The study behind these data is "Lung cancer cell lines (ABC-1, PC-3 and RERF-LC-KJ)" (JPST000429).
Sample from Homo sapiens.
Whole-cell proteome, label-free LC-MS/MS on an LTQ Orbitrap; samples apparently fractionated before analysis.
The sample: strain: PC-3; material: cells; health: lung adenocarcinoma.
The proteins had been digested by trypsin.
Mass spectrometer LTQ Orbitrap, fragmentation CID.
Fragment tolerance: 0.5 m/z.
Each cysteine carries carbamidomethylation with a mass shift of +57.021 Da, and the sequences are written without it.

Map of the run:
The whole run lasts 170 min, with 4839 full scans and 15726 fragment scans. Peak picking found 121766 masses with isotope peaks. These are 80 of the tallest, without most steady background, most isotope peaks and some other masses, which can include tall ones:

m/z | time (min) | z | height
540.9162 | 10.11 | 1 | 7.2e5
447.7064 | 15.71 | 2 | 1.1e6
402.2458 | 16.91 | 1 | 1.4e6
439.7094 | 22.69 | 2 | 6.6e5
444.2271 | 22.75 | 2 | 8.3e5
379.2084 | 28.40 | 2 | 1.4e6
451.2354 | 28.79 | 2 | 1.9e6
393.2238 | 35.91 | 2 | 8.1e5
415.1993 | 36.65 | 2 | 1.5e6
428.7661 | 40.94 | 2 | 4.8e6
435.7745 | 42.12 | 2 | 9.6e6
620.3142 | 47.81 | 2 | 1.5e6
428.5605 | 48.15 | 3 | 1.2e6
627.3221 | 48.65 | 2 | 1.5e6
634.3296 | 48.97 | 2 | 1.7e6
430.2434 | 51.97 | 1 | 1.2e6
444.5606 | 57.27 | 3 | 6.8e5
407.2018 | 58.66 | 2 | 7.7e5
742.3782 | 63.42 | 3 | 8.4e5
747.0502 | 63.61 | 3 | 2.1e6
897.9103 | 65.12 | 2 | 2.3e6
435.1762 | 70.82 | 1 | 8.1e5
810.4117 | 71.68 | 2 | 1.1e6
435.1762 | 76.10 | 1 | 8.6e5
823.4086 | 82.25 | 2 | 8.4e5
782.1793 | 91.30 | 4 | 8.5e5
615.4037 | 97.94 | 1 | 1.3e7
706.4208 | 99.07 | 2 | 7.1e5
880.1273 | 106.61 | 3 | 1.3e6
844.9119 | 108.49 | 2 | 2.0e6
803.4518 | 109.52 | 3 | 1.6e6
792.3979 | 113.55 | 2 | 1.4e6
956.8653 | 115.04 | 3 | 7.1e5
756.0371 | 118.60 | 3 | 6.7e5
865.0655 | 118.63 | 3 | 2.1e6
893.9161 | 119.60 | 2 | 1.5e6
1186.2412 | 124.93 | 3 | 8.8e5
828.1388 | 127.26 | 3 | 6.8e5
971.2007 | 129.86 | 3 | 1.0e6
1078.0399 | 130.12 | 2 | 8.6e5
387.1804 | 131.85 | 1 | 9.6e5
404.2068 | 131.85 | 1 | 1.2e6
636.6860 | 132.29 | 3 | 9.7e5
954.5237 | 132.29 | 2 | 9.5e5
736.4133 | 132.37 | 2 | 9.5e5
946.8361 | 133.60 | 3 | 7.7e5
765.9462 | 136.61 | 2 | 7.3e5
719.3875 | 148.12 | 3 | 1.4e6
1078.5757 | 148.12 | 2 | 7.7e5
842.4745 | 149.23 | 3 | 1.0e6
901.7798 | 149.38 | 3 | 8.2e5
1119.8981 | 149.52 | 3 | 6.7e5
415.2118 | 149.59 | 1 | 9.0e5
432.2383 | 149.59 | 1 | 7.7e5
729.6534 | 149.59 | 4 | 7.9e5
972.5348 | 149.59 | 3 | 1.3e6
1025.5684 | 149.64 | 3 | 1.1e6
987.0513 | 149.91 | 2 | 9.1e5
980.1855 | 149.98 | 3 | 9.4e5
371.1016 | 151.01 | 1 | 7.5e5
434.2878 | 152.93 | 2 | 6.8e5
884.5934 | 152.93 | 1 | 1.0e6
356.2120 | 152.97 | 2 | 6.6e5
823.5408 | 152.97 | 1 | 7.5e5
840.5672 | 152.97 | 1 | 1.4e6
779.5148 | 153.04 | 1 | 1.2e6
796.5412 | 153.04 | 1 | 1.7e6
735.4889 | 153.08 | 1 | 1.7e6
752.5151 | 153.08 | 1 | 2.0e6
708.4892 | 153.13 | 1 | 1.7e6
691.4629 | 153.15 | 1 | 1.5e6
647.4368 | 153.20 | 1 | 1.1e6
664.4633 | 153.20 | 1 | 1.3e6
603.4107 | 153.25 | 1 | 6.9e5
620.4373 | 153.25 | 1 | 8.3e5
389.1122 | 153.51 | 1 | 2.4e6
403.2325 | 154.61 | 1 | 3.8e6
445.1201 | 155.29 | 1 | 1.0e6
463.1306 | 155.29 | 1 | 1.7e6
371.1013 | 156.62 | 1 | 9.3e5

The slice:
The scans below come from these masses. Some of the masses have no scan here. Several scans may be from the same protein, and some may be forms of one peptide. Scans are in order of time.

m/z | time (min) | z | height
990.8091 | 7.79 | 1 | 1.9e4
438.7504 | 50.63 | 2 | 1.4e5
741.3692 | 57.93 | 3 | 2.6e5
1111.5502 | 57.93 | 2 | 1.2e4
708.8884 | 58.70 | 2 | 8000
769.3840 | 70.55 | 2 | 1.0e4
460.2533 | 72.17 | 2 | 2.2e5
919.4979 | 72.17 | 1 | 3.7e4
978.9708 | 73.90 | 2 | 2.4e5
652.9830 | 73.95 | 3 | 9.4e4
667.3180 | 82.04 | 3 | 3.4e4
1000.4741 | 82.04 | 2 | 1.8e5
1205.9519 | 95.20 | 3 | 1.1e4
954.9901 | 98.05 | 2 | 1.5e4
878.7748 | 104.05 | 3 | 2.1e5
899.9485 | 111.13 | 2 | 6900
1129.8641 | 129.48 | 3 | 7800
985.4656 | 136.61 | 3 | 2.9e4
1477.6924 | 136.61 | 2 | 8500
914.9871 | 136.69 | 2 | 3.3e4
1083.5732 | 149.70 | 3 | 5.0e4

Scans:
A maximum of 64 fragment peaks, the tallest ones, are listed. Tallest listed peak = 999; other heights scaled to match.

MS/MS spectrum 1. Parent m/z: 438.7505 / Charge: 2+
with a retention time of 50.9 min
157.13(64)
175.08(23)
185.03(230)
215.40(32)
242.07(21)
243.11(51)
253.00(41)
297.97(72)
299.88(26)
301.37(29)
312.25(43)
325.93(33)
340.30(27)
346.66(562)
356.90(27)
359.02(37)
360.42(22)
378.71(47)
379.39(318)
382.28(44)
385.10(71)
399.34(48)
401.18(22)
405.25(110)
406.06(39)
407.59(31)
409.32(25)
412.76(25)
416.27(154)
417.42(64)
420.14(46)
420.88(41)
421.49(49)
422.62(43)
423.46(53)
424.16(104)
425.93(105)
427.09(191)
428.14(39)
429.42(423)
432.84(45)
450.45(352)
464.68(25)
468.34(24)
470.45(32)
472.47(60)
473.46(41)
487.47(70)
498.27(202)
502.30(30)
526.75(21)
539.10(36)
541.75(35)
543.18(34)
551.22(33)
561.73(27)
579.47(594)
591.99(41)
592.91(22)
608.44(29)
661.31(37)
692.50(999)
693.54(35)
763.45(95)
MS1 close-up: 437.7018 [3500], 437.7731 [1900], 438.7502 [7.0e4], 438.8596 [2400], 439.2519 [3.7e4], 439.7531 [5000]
Sequence: LAIEAGFR
Reliability: 0.99
Could also be: -
Labelled peaks:
ion	m/z
y_1	175.08
b_2	185.03
y_6^2+	346.66
y_3	379.39
b_4-H2O	409.32
b_4	427.09
b_4 M+1	428.14
precursor-H2O^2+	429.42
y_4	450.45
b_5	498.27
y_5	579.47
y_6	692.50
y_6 M+1	693.54
y_7	763.45

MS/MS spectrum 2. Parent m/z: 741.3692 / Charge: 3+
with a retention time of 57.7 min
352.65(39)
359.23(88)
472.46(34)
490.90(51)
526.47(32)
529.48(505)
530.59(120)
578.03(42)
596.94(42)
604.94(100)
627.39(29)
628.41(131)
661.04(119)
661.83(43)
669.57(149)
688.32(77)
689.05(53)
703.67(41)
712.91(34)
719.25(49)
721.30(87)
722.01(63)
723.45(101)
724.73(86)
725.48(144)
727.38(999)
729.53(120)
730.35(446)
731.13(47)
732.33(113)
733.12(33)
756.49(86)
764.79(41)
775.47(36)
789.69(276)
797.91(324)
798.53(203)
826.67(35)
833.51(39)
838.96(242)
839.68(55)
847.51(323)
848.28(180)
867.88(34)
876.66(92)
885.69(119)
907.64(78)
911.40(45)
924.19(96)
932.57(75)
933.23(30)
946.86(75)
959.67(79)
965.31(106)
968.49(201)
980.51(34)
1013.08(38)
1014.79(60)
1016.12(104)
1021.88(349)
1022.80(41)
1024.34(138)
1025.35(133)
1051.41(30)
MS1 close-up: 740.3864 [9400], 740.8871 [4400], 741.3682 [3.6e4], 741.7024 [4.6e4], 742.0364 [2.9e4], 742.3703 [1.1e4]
Sequence: [Carbamyl]-HIDSAHLYNNEEQVGLAIR
Reliability: 0.85
Could also be: other - 0.15
Labelled peaks:
ion	m/z
y_3	359.23
y_4	472.46
y_5	529.48
y_5 M+1	530.59
b_10^2+	604.94
y_6	628.41
b_11^2+	669.57
y_12^2+	703.67
y_7	756.49
b_13^2+	797.91
b_14^2+	847.51
y_8	885.69
y_16^2+	907.64
b_16^2+	932.57
y_17^2+	965.31
b_8	980.51
y_9	1014.79
y_18^2+	1021.88

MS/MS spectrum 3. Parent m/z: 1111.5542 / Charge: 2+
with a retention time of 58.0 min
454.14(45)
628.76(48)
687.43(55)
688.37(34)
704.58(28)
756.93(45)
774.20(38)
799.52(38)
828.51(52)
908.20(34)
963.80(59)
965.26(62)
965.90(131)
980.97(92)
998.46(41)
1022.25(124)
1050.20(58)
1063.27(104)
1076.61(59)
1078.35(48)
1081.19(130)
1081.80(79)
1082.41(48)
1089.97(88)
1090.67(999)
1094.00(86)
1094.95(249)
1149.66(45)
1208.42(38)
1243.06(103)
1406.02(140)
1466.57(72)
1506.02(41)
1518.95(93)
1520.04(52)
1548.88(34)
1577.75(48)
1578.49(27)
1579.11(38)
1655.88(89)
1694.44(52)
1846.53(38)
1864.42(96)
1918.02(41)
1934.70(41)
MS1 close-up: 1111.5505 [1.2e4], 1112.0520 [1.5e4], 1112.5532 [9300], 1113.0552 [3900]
Sequence: [Carbamyl]-HIDSAHLYNNEEQVGLAIR
Reliability: 0.85
Could also be: other - 0.15
Labelled peaks:
ion	m/z
y_6	628.76
b_6-NH3	687.43
b_6	704.58
b_7-H2O	799.52
y_14^2+	828.51
y_17^2+	965.26
b_9-H2O	1076.61
y_11	1243.06
y_12	1406.02
b_12	1466.57
y_13	1518.95
y_13 M+1	1520.04
b_13-NH3	1577.75
y_14	1655.88
b_17-NH3	1918.02

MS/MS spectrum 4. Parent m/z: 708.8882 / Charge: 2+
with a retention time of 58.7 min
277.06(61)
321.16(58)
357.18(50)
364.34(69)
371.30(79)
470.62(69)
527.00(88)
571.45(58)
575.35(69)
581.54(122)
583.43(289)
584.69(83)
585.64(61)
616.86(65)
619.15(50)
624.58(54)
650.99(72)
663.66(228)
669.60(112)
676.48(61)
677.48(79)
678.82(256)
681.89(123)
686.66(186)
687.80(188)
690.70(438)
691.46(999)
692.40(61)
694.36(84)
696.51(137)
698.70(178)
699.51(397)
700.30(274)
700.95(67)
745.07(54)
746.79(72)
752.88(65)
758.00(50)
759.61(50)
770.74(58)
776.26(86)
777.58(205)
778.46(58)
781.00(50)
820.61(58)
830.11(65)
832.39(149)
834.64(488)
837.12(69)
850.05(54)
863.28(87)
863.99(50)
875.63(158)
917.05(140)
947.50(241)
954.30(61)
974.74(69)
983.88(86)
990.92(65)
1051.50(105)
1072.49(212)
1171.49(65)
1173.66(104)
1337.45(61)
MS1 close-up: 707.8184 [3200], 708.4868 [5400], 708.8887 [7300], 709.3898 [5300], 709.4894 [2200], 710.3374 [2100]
Sequence: DQLLLGPTYATPK
Reliability: 0.99
Could also be: -
Labelled peaks:
ion	m/z
b_3	357.18
b_5	583.43
precursor-H2O^2+	699.51
y_7	777.58
y_7 M+1	778.46
b_8-H2O	820.61
y_8	834.64
y_9	947.50
b_10	1072.49
b_11 or y_11	1173.66

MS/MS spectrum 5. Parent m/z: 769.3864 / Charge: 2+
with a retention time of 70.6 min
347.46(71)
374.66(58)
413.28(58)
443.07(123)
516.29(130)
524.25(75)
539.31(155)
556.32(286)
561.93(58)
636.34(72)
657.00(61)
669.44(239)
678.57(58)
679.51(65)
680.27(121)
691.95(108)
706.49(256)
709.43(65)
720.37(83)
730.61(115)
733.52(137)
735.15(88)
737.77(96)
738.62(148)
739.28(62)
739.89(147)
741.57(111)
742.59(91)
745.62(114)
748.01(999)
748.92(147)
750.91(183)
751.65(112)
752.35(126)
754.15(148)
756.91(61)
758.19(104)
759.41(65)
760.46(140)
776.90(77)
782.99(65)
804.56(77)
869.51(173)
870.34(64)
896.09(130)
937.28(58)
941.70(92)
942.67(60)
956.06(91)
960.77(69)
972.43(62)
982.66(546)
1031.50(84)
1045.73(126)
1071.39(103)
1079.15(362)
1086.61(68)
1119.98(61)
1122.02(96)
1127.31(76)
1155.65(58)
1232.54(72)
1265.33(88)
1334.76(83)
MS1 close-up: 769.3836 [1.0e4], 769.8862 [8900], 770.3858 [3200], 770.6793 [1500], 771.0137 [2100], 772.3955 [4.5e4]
Sequence: [Carbamyl]-FDHILYTGSTGVGK
Reliability: 0.85
Could also be: other - 0.15
Labelled peaks:
ion	m/z
b_4	556.32
b_5	669.44
y_8	706.49
precursor-H2O^2+	760.46
a_6	804.56
y_9	869.51
y_9 M+1	870.34
b_8-H2O	972.43
y_10	982.66
b_12	1334.76

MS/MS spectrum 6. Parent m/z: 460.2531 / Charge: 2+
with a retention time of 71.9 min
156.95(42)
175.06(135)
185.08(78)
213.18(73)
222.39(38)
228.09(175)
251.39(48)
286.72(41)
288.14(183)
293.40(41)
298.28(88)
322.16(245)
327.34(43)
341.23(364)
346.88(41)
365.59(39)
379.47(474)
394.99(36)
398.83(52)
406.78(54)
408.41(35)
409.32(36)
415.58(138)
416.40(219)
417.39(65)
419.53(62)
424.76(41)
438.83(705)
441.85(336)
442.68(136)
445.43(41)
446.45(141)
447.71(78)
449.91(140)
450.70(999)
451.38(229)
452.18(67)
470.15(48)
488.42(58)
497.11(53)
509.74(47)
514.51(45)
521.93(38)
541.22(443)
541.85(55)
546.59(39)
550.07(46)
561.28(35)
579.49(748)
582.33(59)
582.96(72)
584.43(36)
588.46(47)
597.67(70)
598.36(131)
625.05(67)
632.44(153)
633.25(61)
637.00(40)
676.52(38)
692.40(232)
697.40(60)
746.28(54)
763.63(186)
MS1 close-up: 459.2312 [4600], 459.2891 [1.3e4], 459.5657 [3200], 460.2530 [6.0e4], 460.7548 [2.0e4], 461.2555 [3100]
Relative to scan 1, the neutral mass is about 43.01 Da heavier. Shared peaks include that scan's y_1, y_3, y_5, y_6 and y_7. Moved by the same mass: scan 1's b_2 to 228.09, b_4 to 470.15, b_5 to 541.22.
Sequence: [Carbamyl]-LAIEAGFR
Reliability: 0.90
Could also be: -
Labelled peaks:
ion	m/z
y_1	175.06
b_2	228.09
y_2	322.16
b_3	341.23
y_3	379.47
precursor-H2O^2+	451.38
b_4	470.15
b_5	541.22
y_5-H2O	561.28
y_5	579.49
b_6	598.36
y_6	692.40
y_7	763.63

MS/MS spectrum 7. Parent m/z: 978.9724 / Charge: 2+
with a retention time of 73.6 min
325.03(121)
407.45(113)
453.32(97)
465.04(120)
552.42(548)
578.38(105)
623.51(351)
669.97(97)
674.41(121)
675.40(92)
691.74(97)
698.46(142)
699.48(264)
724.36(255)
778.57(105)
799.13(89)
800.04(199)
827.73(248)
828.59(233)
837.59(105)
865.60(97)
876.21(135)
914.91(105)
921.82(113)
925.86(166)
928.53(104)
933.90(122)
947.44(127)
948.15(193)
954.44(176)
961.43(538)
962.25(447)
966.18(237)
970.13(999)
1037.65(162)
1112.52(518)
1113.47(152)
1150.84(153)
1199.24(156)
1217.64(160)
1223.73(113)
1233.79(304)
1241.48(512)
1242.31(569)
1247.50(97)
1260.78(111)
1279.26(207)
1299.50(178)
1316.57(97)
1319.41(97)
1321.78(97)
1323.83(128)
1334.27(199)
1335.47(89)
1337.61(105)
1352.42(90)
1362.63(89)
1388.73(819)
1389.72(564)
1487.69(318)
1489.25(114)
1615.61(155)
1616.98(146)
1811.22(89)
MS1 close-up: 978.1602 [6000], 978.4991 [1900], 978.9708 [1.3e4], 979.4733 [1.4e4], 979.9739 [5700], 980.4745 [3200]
Sequence: QNVQVFEFQLTSEEMK
Reliability: 0.99
Could also be: -
Labelled peaks:
ion	m/z
b_3-NH3	325.03
y_3	407.45
b_4-NH3	453.32
b_5-NH3	552.42
y_5	623.51
b_6-H2O	698.46
b_6-NH3	699.48
y_6	724.36
y_7	837.59
y_15^2+	914.91
y_8-H2O	947.44
precursor-H2O^2+	970.13
y_9	1112.52
y_9 M+1	1113.47
b_10	1233.79
y_10	1241.48
b_11-H2O	1316.57
y_11	1388.73
y_11 M+1	1389.72
y_12	1487.69
y_13	1615.61

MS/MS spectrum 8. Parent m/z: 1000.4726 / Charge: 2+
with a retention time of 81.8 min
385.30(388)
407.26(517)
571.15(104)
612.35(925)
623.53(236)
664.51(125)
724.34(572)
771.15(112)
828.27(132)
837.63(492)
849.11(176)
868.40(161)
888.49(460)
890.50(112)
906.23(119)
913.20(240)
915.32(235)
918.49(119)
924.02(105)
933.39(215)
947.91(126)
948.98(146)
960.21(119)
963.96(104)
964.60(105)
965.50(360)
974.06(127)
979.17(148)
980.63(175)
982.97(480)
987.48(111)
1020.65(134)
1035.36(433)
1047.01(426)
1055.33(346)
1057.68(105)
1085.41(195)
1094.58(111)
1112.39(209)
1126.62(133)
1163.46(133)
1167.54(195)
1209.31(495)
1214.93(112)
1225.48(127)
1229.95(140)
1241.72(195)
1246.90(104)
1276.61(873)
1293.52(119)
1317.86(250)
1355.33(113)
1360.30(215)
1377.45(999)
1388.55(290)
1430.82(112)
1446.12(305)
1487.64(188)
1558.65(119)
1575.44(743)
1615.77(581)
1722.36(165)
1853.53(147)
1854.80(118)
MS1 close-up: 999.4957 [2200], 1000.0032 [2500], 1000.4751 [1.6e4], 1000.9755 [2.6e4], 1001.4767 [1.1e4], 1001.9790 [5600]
Against scan 7, the neutral mass is about 43.00 Da heavier. Recurring here: that scan's y_6, y_7, y_9, y_10, y_11, y_12, y_13 and y_15^2+. Moved by the same mass: scan 7's b_10 to 1276.61.
Sequence: [Carbamyl]-QNVQVFEFQLTSEEMK
Reliability: 0.90
Could also be: -
Labelled peaks:
ion	m/z
b_3	385.30
y_3	407.26
b_5	612.35
y_5	623.53
y_6	724.34
y_7	837.63
y_14-H2O^2+	849.11
b_7	888.49
y_15^2+	915.32
y_8	965.50
b_8	1035.36
y_9-H2O	1094.58
y_9	1112.39
b_9	1163.46
y_10	1241.72
b_10	1276.61
y_11	1388.55
y_12	1487.64
y_13	1615.77

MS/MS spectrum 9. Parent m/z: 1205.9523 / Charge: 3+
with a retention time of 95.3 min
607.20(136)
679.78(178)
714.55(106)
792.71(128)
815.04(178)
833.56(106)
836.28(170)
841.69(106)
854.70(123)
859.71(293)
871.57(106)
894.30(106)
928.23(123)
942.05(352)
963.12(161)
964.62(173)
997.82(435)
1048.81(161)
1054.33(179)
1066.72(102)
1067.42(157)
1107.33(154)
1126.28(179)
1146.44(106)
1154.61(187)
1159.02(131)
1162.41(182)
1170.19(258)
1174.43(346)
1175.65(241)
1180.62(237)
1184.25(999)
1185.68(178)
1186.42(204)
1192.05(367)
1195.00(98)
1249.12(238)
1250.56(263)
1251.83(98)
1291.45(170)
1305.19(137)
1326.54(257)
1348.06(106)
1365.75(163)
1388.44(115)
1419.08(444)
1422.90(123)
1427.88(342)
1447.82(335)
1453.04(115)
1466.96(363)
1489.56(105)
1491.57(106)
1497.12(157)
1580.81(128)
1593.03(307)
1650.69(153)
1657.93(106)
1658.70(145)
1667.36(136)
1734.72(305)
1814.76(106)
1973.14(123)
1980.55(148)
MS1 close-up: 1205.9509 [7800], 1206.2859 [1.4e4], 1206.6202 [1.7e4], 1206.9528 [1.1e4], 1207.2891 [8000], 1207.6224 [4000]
Sequence: [Carbamyl]-LKPAFIKPYGTVTAANSSFLTDGASAMLIMAEEK
Reliability: 0.30
Could also be: other - 0.70
Labelled peaks:
ion	m/z
y_5	607.20
b_12^2+ or b_19^3+	679.78
y_7	833.56
b_7	841.69
y_18-H2O^2+	942.05
y_8	964.62
b_20-H2O^2+	1066.72
b_21^2+	1126.28
y_23-H2O^2+	1170.19
y_25-H2O^2+	1249.12
y_12	1250.56
b_25^2+	1291.45
b_26^2+	1326.54
y_13	1365.75
y_27^2+	1388.44
y_14	1466.96

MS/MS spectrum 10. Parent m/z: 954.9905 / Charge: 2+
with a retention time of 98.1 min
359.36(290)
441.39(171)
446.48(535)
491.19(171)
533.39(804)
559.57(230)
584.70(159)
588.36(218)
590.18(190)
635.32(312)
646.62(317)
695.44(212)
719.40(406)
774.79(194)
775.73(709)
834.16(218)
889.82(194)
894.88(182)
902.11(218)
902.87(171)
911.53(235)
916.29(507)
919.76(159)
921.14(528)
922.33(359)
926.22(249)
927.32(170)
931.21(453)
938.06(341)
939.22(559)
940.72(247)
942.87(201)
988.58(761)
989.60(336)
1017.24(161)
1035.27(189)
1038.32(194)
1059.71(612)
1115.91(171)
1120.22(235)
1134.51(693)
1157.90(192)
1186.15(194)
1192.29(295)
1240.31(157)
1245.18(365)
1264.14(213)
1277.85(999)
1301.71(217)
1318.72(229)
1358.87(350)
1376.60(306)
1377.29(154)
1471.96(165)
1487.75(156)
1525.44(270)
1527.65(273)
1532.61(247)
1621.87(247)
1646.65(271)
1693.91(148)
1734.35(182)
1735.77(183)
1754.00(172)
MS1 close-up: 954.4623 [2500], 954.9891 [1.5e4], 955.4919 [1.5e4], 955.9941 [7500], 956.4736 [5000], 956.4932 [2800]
Sequence: ELEFLSMANVELSSLAR
Reliability: 0.99
Could also be: -
Labelled peaks:
ion	m/z
y_3	359.36
y_4	446.48
y_5	533.39
y_6	646.62
b_6	719.40
y_7	775.73
y_15^2+	834.16
y_9	988.58
y_9 M+1	989.60
y_10	1059.71
b_10	1134.51
y_12	1277.85
b_12	1376.60

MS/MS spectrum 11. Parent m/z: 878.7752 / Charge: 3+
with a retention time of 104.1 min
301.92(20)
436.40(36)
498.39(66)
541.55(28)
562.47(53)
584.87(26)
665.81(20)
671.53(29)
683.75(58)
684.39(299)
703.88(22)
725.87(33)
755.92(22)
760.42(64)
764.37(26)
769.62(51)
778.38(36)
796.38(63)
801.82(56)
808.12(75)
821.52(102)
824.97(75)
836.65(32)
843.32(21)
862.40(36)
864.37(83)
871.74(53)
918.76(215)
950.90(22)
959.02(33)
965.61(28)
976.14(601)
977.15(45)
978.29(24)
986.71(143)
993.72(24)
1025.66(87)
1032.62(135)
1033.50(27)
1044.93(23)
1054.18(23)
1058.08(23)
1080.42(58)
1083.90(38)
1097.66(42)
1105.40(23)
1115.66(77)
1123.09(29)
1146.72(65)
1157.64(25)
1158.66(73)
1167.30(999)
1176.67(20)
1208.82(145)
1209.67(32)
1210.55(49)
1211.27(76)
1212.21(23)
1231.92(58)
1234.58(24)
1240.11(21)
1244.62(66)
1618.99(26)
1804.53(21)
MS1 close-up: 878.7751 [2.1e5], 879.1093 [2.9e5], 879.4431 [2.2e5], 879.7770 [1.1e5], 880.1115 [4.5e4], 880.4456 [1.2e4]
Sequence: [Carbamyl]-EEPWVDPNSPVLLEDPVLCALAK
Reliability: 0.80
Could also be: other - 0.20
Labelled peaks:
ion	m/z
y_8^2+	436.40
y_5	562.47
y_12^2+	671.53
b_5	684.39
b_12^2+	703.88
y_14^2+	769.62
b_14^2+	824.97
y_8	871.74
y_17^2+	918.76
y_18^2+	976.14
y_9	986.71
y_19^2+	1025.66
y_10	1115.66
y_21^2+	1167.30
b_10-H2O	1176.67
b_21^2+	1208.82
y_22^2+	1231.92
b_22^2+	1244.62

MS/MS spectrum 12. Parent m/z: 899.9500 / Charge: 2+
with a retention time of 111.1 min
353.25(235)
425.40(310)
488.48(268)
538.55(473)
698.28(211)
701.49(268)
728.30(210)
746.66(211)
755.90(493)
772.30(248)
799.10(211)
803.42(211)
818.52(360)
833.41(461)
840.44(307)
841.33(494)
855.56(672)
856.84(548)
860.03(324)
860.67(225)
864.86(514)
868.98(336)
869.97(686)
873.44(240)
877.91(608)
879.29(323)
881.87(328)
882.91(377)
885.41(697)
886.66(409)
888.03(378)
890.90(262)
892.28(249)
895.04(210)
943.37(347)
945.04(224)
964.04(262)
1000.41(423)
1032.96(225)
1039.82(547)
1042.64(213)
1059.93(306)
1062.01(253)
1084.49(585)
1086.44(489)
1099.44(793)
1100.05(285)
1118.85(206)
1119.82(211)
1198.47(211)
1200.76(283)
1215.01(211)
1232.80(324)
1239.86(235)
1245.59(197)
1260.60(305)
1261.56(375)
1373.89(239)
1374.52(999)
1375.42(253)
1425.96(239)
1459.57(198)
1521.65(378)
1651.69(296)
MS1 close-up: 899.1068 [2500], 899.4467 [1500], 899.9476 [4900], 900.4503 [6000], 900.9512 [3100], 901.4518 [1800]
Sequence: [Carbamyl]-VLEDVTGEEFVLFMK
Reliability: 0.85
Could also be: other - 0.15
Labelled peaks:
ion	m/z
y_3	425.40
y_13^2+	772.30
precursor-H2O^2+	890.90
y_8	1042.64
y_9	1099.44
y_10	1200.76
b_11	1261.56
b_12	1374.52
b_12 M+1	1375.42
b_13	1521.65

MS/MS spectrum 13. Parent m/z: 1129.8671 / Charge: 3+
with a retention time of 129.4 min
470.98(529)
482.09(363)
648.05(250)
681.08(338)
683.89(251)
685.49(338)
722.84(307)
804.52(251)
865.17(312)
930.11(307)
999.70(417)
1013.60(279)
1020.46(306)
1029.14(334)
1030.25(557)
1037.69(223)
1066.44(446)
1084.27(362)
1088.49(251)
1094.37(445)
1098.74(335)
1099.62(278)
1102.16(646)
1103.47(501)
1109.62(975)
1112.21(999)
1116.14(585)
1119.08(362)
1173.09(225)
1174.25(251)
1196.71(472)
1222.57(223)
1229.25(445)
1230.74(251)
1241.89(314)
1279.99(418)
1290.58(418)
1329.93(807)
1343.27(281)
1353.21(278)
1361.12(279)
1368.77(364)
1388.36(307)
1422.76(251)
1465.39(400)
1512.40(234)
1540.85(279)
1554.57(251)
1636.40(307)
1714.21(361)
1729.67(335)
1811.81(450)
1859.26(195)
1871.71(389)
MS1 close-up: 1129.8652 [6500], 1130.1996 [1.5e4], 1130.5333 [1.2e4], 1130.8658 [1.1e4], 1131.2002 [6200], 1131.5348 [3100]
Sequence: PECEKALLAFQESKNLCEAMENFMQQLK with an M+1 precursor
Reliability: 0.15
Could also be: HHPSNKEEEGLANGSAAEPAM[Oxidation]PNTYGVEPLPQ - 0.10; other - 0.75
More than one sequence is compatible with the scan.
Labelled peaks (top candidate):
ion	m/z
b_16^2+	930.11
y_8	1037.69
y_10-NH3	1222.57
y_21^2+	1279.99
y_11	1368.77

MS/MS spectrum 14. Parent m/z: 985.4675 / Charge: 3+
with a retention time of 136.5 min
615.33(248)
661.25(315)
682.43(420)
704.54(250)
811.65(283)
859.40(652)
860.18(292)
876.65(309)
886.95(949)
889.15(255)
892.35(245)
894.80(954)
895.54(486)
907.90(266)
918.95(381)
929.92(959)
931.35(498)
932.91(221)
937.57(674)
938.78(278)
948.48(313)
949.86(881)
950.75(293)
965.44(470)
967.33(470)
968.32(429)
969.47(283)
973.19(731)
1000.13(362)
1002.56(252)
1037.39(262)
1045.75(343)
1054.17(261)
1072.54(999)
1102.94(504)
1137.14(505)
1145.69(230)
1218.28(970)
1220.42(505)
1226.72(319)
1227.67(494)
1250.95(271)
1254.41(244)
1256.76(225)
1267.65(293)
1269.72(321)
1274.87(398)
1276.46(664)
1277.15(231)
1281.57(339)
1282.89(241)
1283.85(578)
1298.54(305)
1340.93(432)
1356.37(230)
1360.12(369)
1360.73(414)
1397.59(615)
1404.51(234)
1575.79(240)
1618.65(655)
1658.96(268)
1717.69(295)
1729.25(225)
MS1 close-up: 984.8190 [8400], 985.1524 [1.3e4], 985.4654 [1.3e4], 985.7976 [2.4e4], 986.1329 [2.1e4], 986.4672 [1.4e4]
Sequence: NEWNAYYEEVVYVLEEIEYMIQK
Reliability: 0.90
Could also be: -
Labelled peaks:
ion	m/z
b_5	615.33
y_5	682.43
b_14^2+	886.95
b_17^2+	1072.54
b_18^2+	1137.14
b_10	1298.54
b_21^2+	1340.93
y_21^2+	1356.37
b_11	1397.59
b_22^2+	1404.51

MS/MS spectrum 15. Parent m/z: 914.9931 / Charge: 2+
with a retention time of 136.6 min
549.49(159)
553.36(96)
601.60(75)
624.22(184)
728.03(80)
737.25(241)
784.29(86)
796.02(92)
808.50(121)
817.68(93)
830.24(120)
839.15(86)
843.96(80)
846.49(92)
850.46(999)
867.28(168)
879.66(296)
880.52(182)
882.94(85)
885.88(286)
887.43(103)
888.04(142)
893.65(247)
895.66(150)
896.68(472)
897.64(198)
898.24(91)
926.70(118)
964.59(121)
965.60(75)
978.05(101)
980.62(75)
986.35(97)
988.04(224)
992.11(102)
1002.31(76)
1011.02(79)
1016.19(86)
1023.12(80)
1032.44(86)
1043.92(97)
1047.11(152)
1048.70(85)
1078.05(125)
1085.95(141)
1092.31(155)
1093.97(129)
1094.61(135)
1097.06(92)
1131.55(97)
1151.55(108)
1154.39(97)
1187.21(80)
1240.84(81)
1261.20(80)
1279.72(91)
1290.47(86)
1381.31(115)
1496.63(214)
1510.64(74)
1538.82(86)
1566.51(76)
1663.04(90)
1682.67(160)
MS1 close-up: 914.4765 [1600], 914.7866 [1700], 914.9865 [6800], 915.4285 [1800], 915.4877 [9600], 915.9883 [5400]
Sequence: [Carbamyl]-ILGILALIDEGETDWK
Reliability: 0.90
Could also be: -
Labelled peaks:
ion	m/z
b_5	553.36
b_6	624.22
b_7	737.25
b_8	850.46
y_9	1092.31
b_10	1094.61
b_11	1151.55
b_14	1496.63
b_15	1682.67

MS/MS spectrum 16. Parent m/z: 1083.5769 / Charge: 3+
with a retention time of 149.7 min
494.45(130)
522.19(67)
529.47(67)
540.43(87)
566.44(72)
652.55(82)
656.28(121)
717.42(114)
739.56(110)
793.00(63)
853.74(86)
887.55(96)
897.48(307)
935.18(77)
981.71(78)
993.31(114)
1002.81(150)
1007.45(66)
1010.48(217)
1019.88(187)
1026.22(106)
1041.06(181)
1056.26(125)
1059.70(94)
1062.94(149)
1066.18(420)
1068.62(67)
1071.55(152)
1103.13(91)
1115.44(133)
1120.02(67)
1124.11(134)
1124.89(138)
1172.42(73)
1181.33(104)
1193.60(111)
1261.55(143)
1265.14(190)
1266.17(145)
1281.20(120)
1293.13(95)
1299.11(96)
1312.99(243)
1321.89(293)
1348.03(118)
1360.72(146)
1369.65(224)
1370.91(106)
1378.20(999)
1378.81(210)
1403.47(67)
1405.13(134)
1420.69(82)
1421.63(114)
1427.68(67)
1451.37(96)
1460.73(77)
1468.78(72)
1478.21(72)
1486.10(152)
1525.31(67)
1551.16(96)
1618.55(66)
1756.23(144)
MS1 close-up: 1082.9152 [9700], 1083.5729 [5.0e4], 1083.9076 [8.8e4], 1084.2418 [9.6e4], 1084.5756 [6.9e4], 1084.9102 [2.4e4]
Sequence: [Carbamyl]-VADILTQLLQTDDSAEFNLVNNALLSIFK
Reliability: 0.30
Could also be: other - 0.70
Labelled peaks:
ion	m/z
y_4	494.45
b_6	656.28
y_8-H2O	887.55
b_8	897.48
b_9	1010.48
y_9	1019.88
y_19^2+	1056.26
b_19^2+	1066.18
b_20^2+	1115.44
y_20^2+	1120.02
b_23^2+	1265.14
b_24-H2O^2+	1312.99
b_24^2+	1321.89
y_24^2+	1348.03
b_25^2+	1378.20
b_26^2+	1421.63
y_26^2+	1460.73
b_27^2+	1478.21

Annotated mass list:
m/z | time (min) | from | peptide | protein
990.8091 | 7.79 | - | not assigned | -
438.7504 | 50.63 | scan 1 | LAIEAGFR | AKR1C1 (or a close relative)
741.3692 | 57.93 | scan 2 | [Carbamyl]-HIDSAHLYNNEEQVGLAIR | AKR1C1 (or a close relative)
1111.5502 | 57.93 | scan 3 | [Carbamyl]-HIDSAHLYNNEEQVGLAIR | AKR1C1 (or a close relative)
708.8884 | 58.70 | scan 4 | DQLLLGPTYATPK | HADHB
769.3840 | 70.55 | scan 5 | [Carbamyl]-FDHILYTGSTGVGK | ALDH3A1
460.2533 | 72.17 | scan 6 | [Carbamyl]-LAIEAGFR | AKR1C1 (or a close relative)
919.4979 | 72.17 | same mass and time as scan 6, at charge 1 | [Carbamyl]-LAIEAGFR | AKR1C1 (or a close relative)
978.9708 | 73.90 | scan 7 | QNVQVFEFQLTSEEMK | AKR1C1 (or a close relative)
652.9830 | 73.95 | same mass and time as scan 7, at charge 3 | QNVQVFEFQLTSEEMK | AKR1C1 (or a close relative)
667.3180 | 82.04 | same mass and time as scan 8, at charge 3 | [Carbamyl]-QNVQVFEFQLTSEEMK | AKR1C1 (or a close relative)
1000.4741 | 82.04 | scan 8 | [Carbamyl]-QNVQVFEFQLTSEEMK | AKR1C1 (or a close relative)
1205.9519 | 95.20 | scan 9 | [Carbamyl]-LKPAFIKPYGTVTAANSSFLTDGASAMLIMAEEK (only a guess) | HADHB, if the peptide is right
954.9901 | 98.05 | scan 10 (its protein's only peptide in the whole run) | ELEFLSMANVELSSLAR | ANP32E (rests on one peptide)
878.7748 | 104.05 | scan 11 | [Carbamyl]-EEPWVDPNSPVLLEDPVLCALAK (uncertain) | AKR1C1 (or a close relative), if the peptide is right
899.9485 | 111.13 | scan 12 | [Carbamyl]-VLEDVTGEEFVLFMK | API5
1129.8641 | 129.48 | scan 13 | PECEKALLAFQESKNLCEAMENFMQQLK with an M+1 precursor (only a guess) | -
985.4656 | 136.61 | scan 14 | NEWNAYYEEVVYVLEEIEYMIQK | ALDH3A1
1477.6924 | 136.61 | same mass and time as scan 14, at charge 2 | NEWNAYYEEVVYVLEEIEYMIQK | ALDH3A1
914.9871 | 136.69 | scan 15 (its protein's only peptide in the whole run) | [Carbamyl]-ILGILALIDEGETDWK | PPA2 (rests on one peptide)
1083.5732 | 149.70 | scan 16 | [Carbamyl]-VADILTQLLQTDDSAEFNLVNNALLSIFK (only a guess) | API5, if the peptide is right

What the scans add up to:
- Scans 1, 2, 3, 6, 7 and 8: 3 peptides of Aldo-keto reductase family 1 member C1 (AKR1C1, Q04828). These scans cover residues 40-66 and 279-294 of its 323 residues. Each could also come from a close relative. Scan 11 may belong here too.
- Scans 5 and 14: 2 peptides of Aldehyde dehydrogenase, dimeric NADP-preferring (ALDH3A1, P30838). These scans cover residues 55-77 and 181-194 of its 453 residues.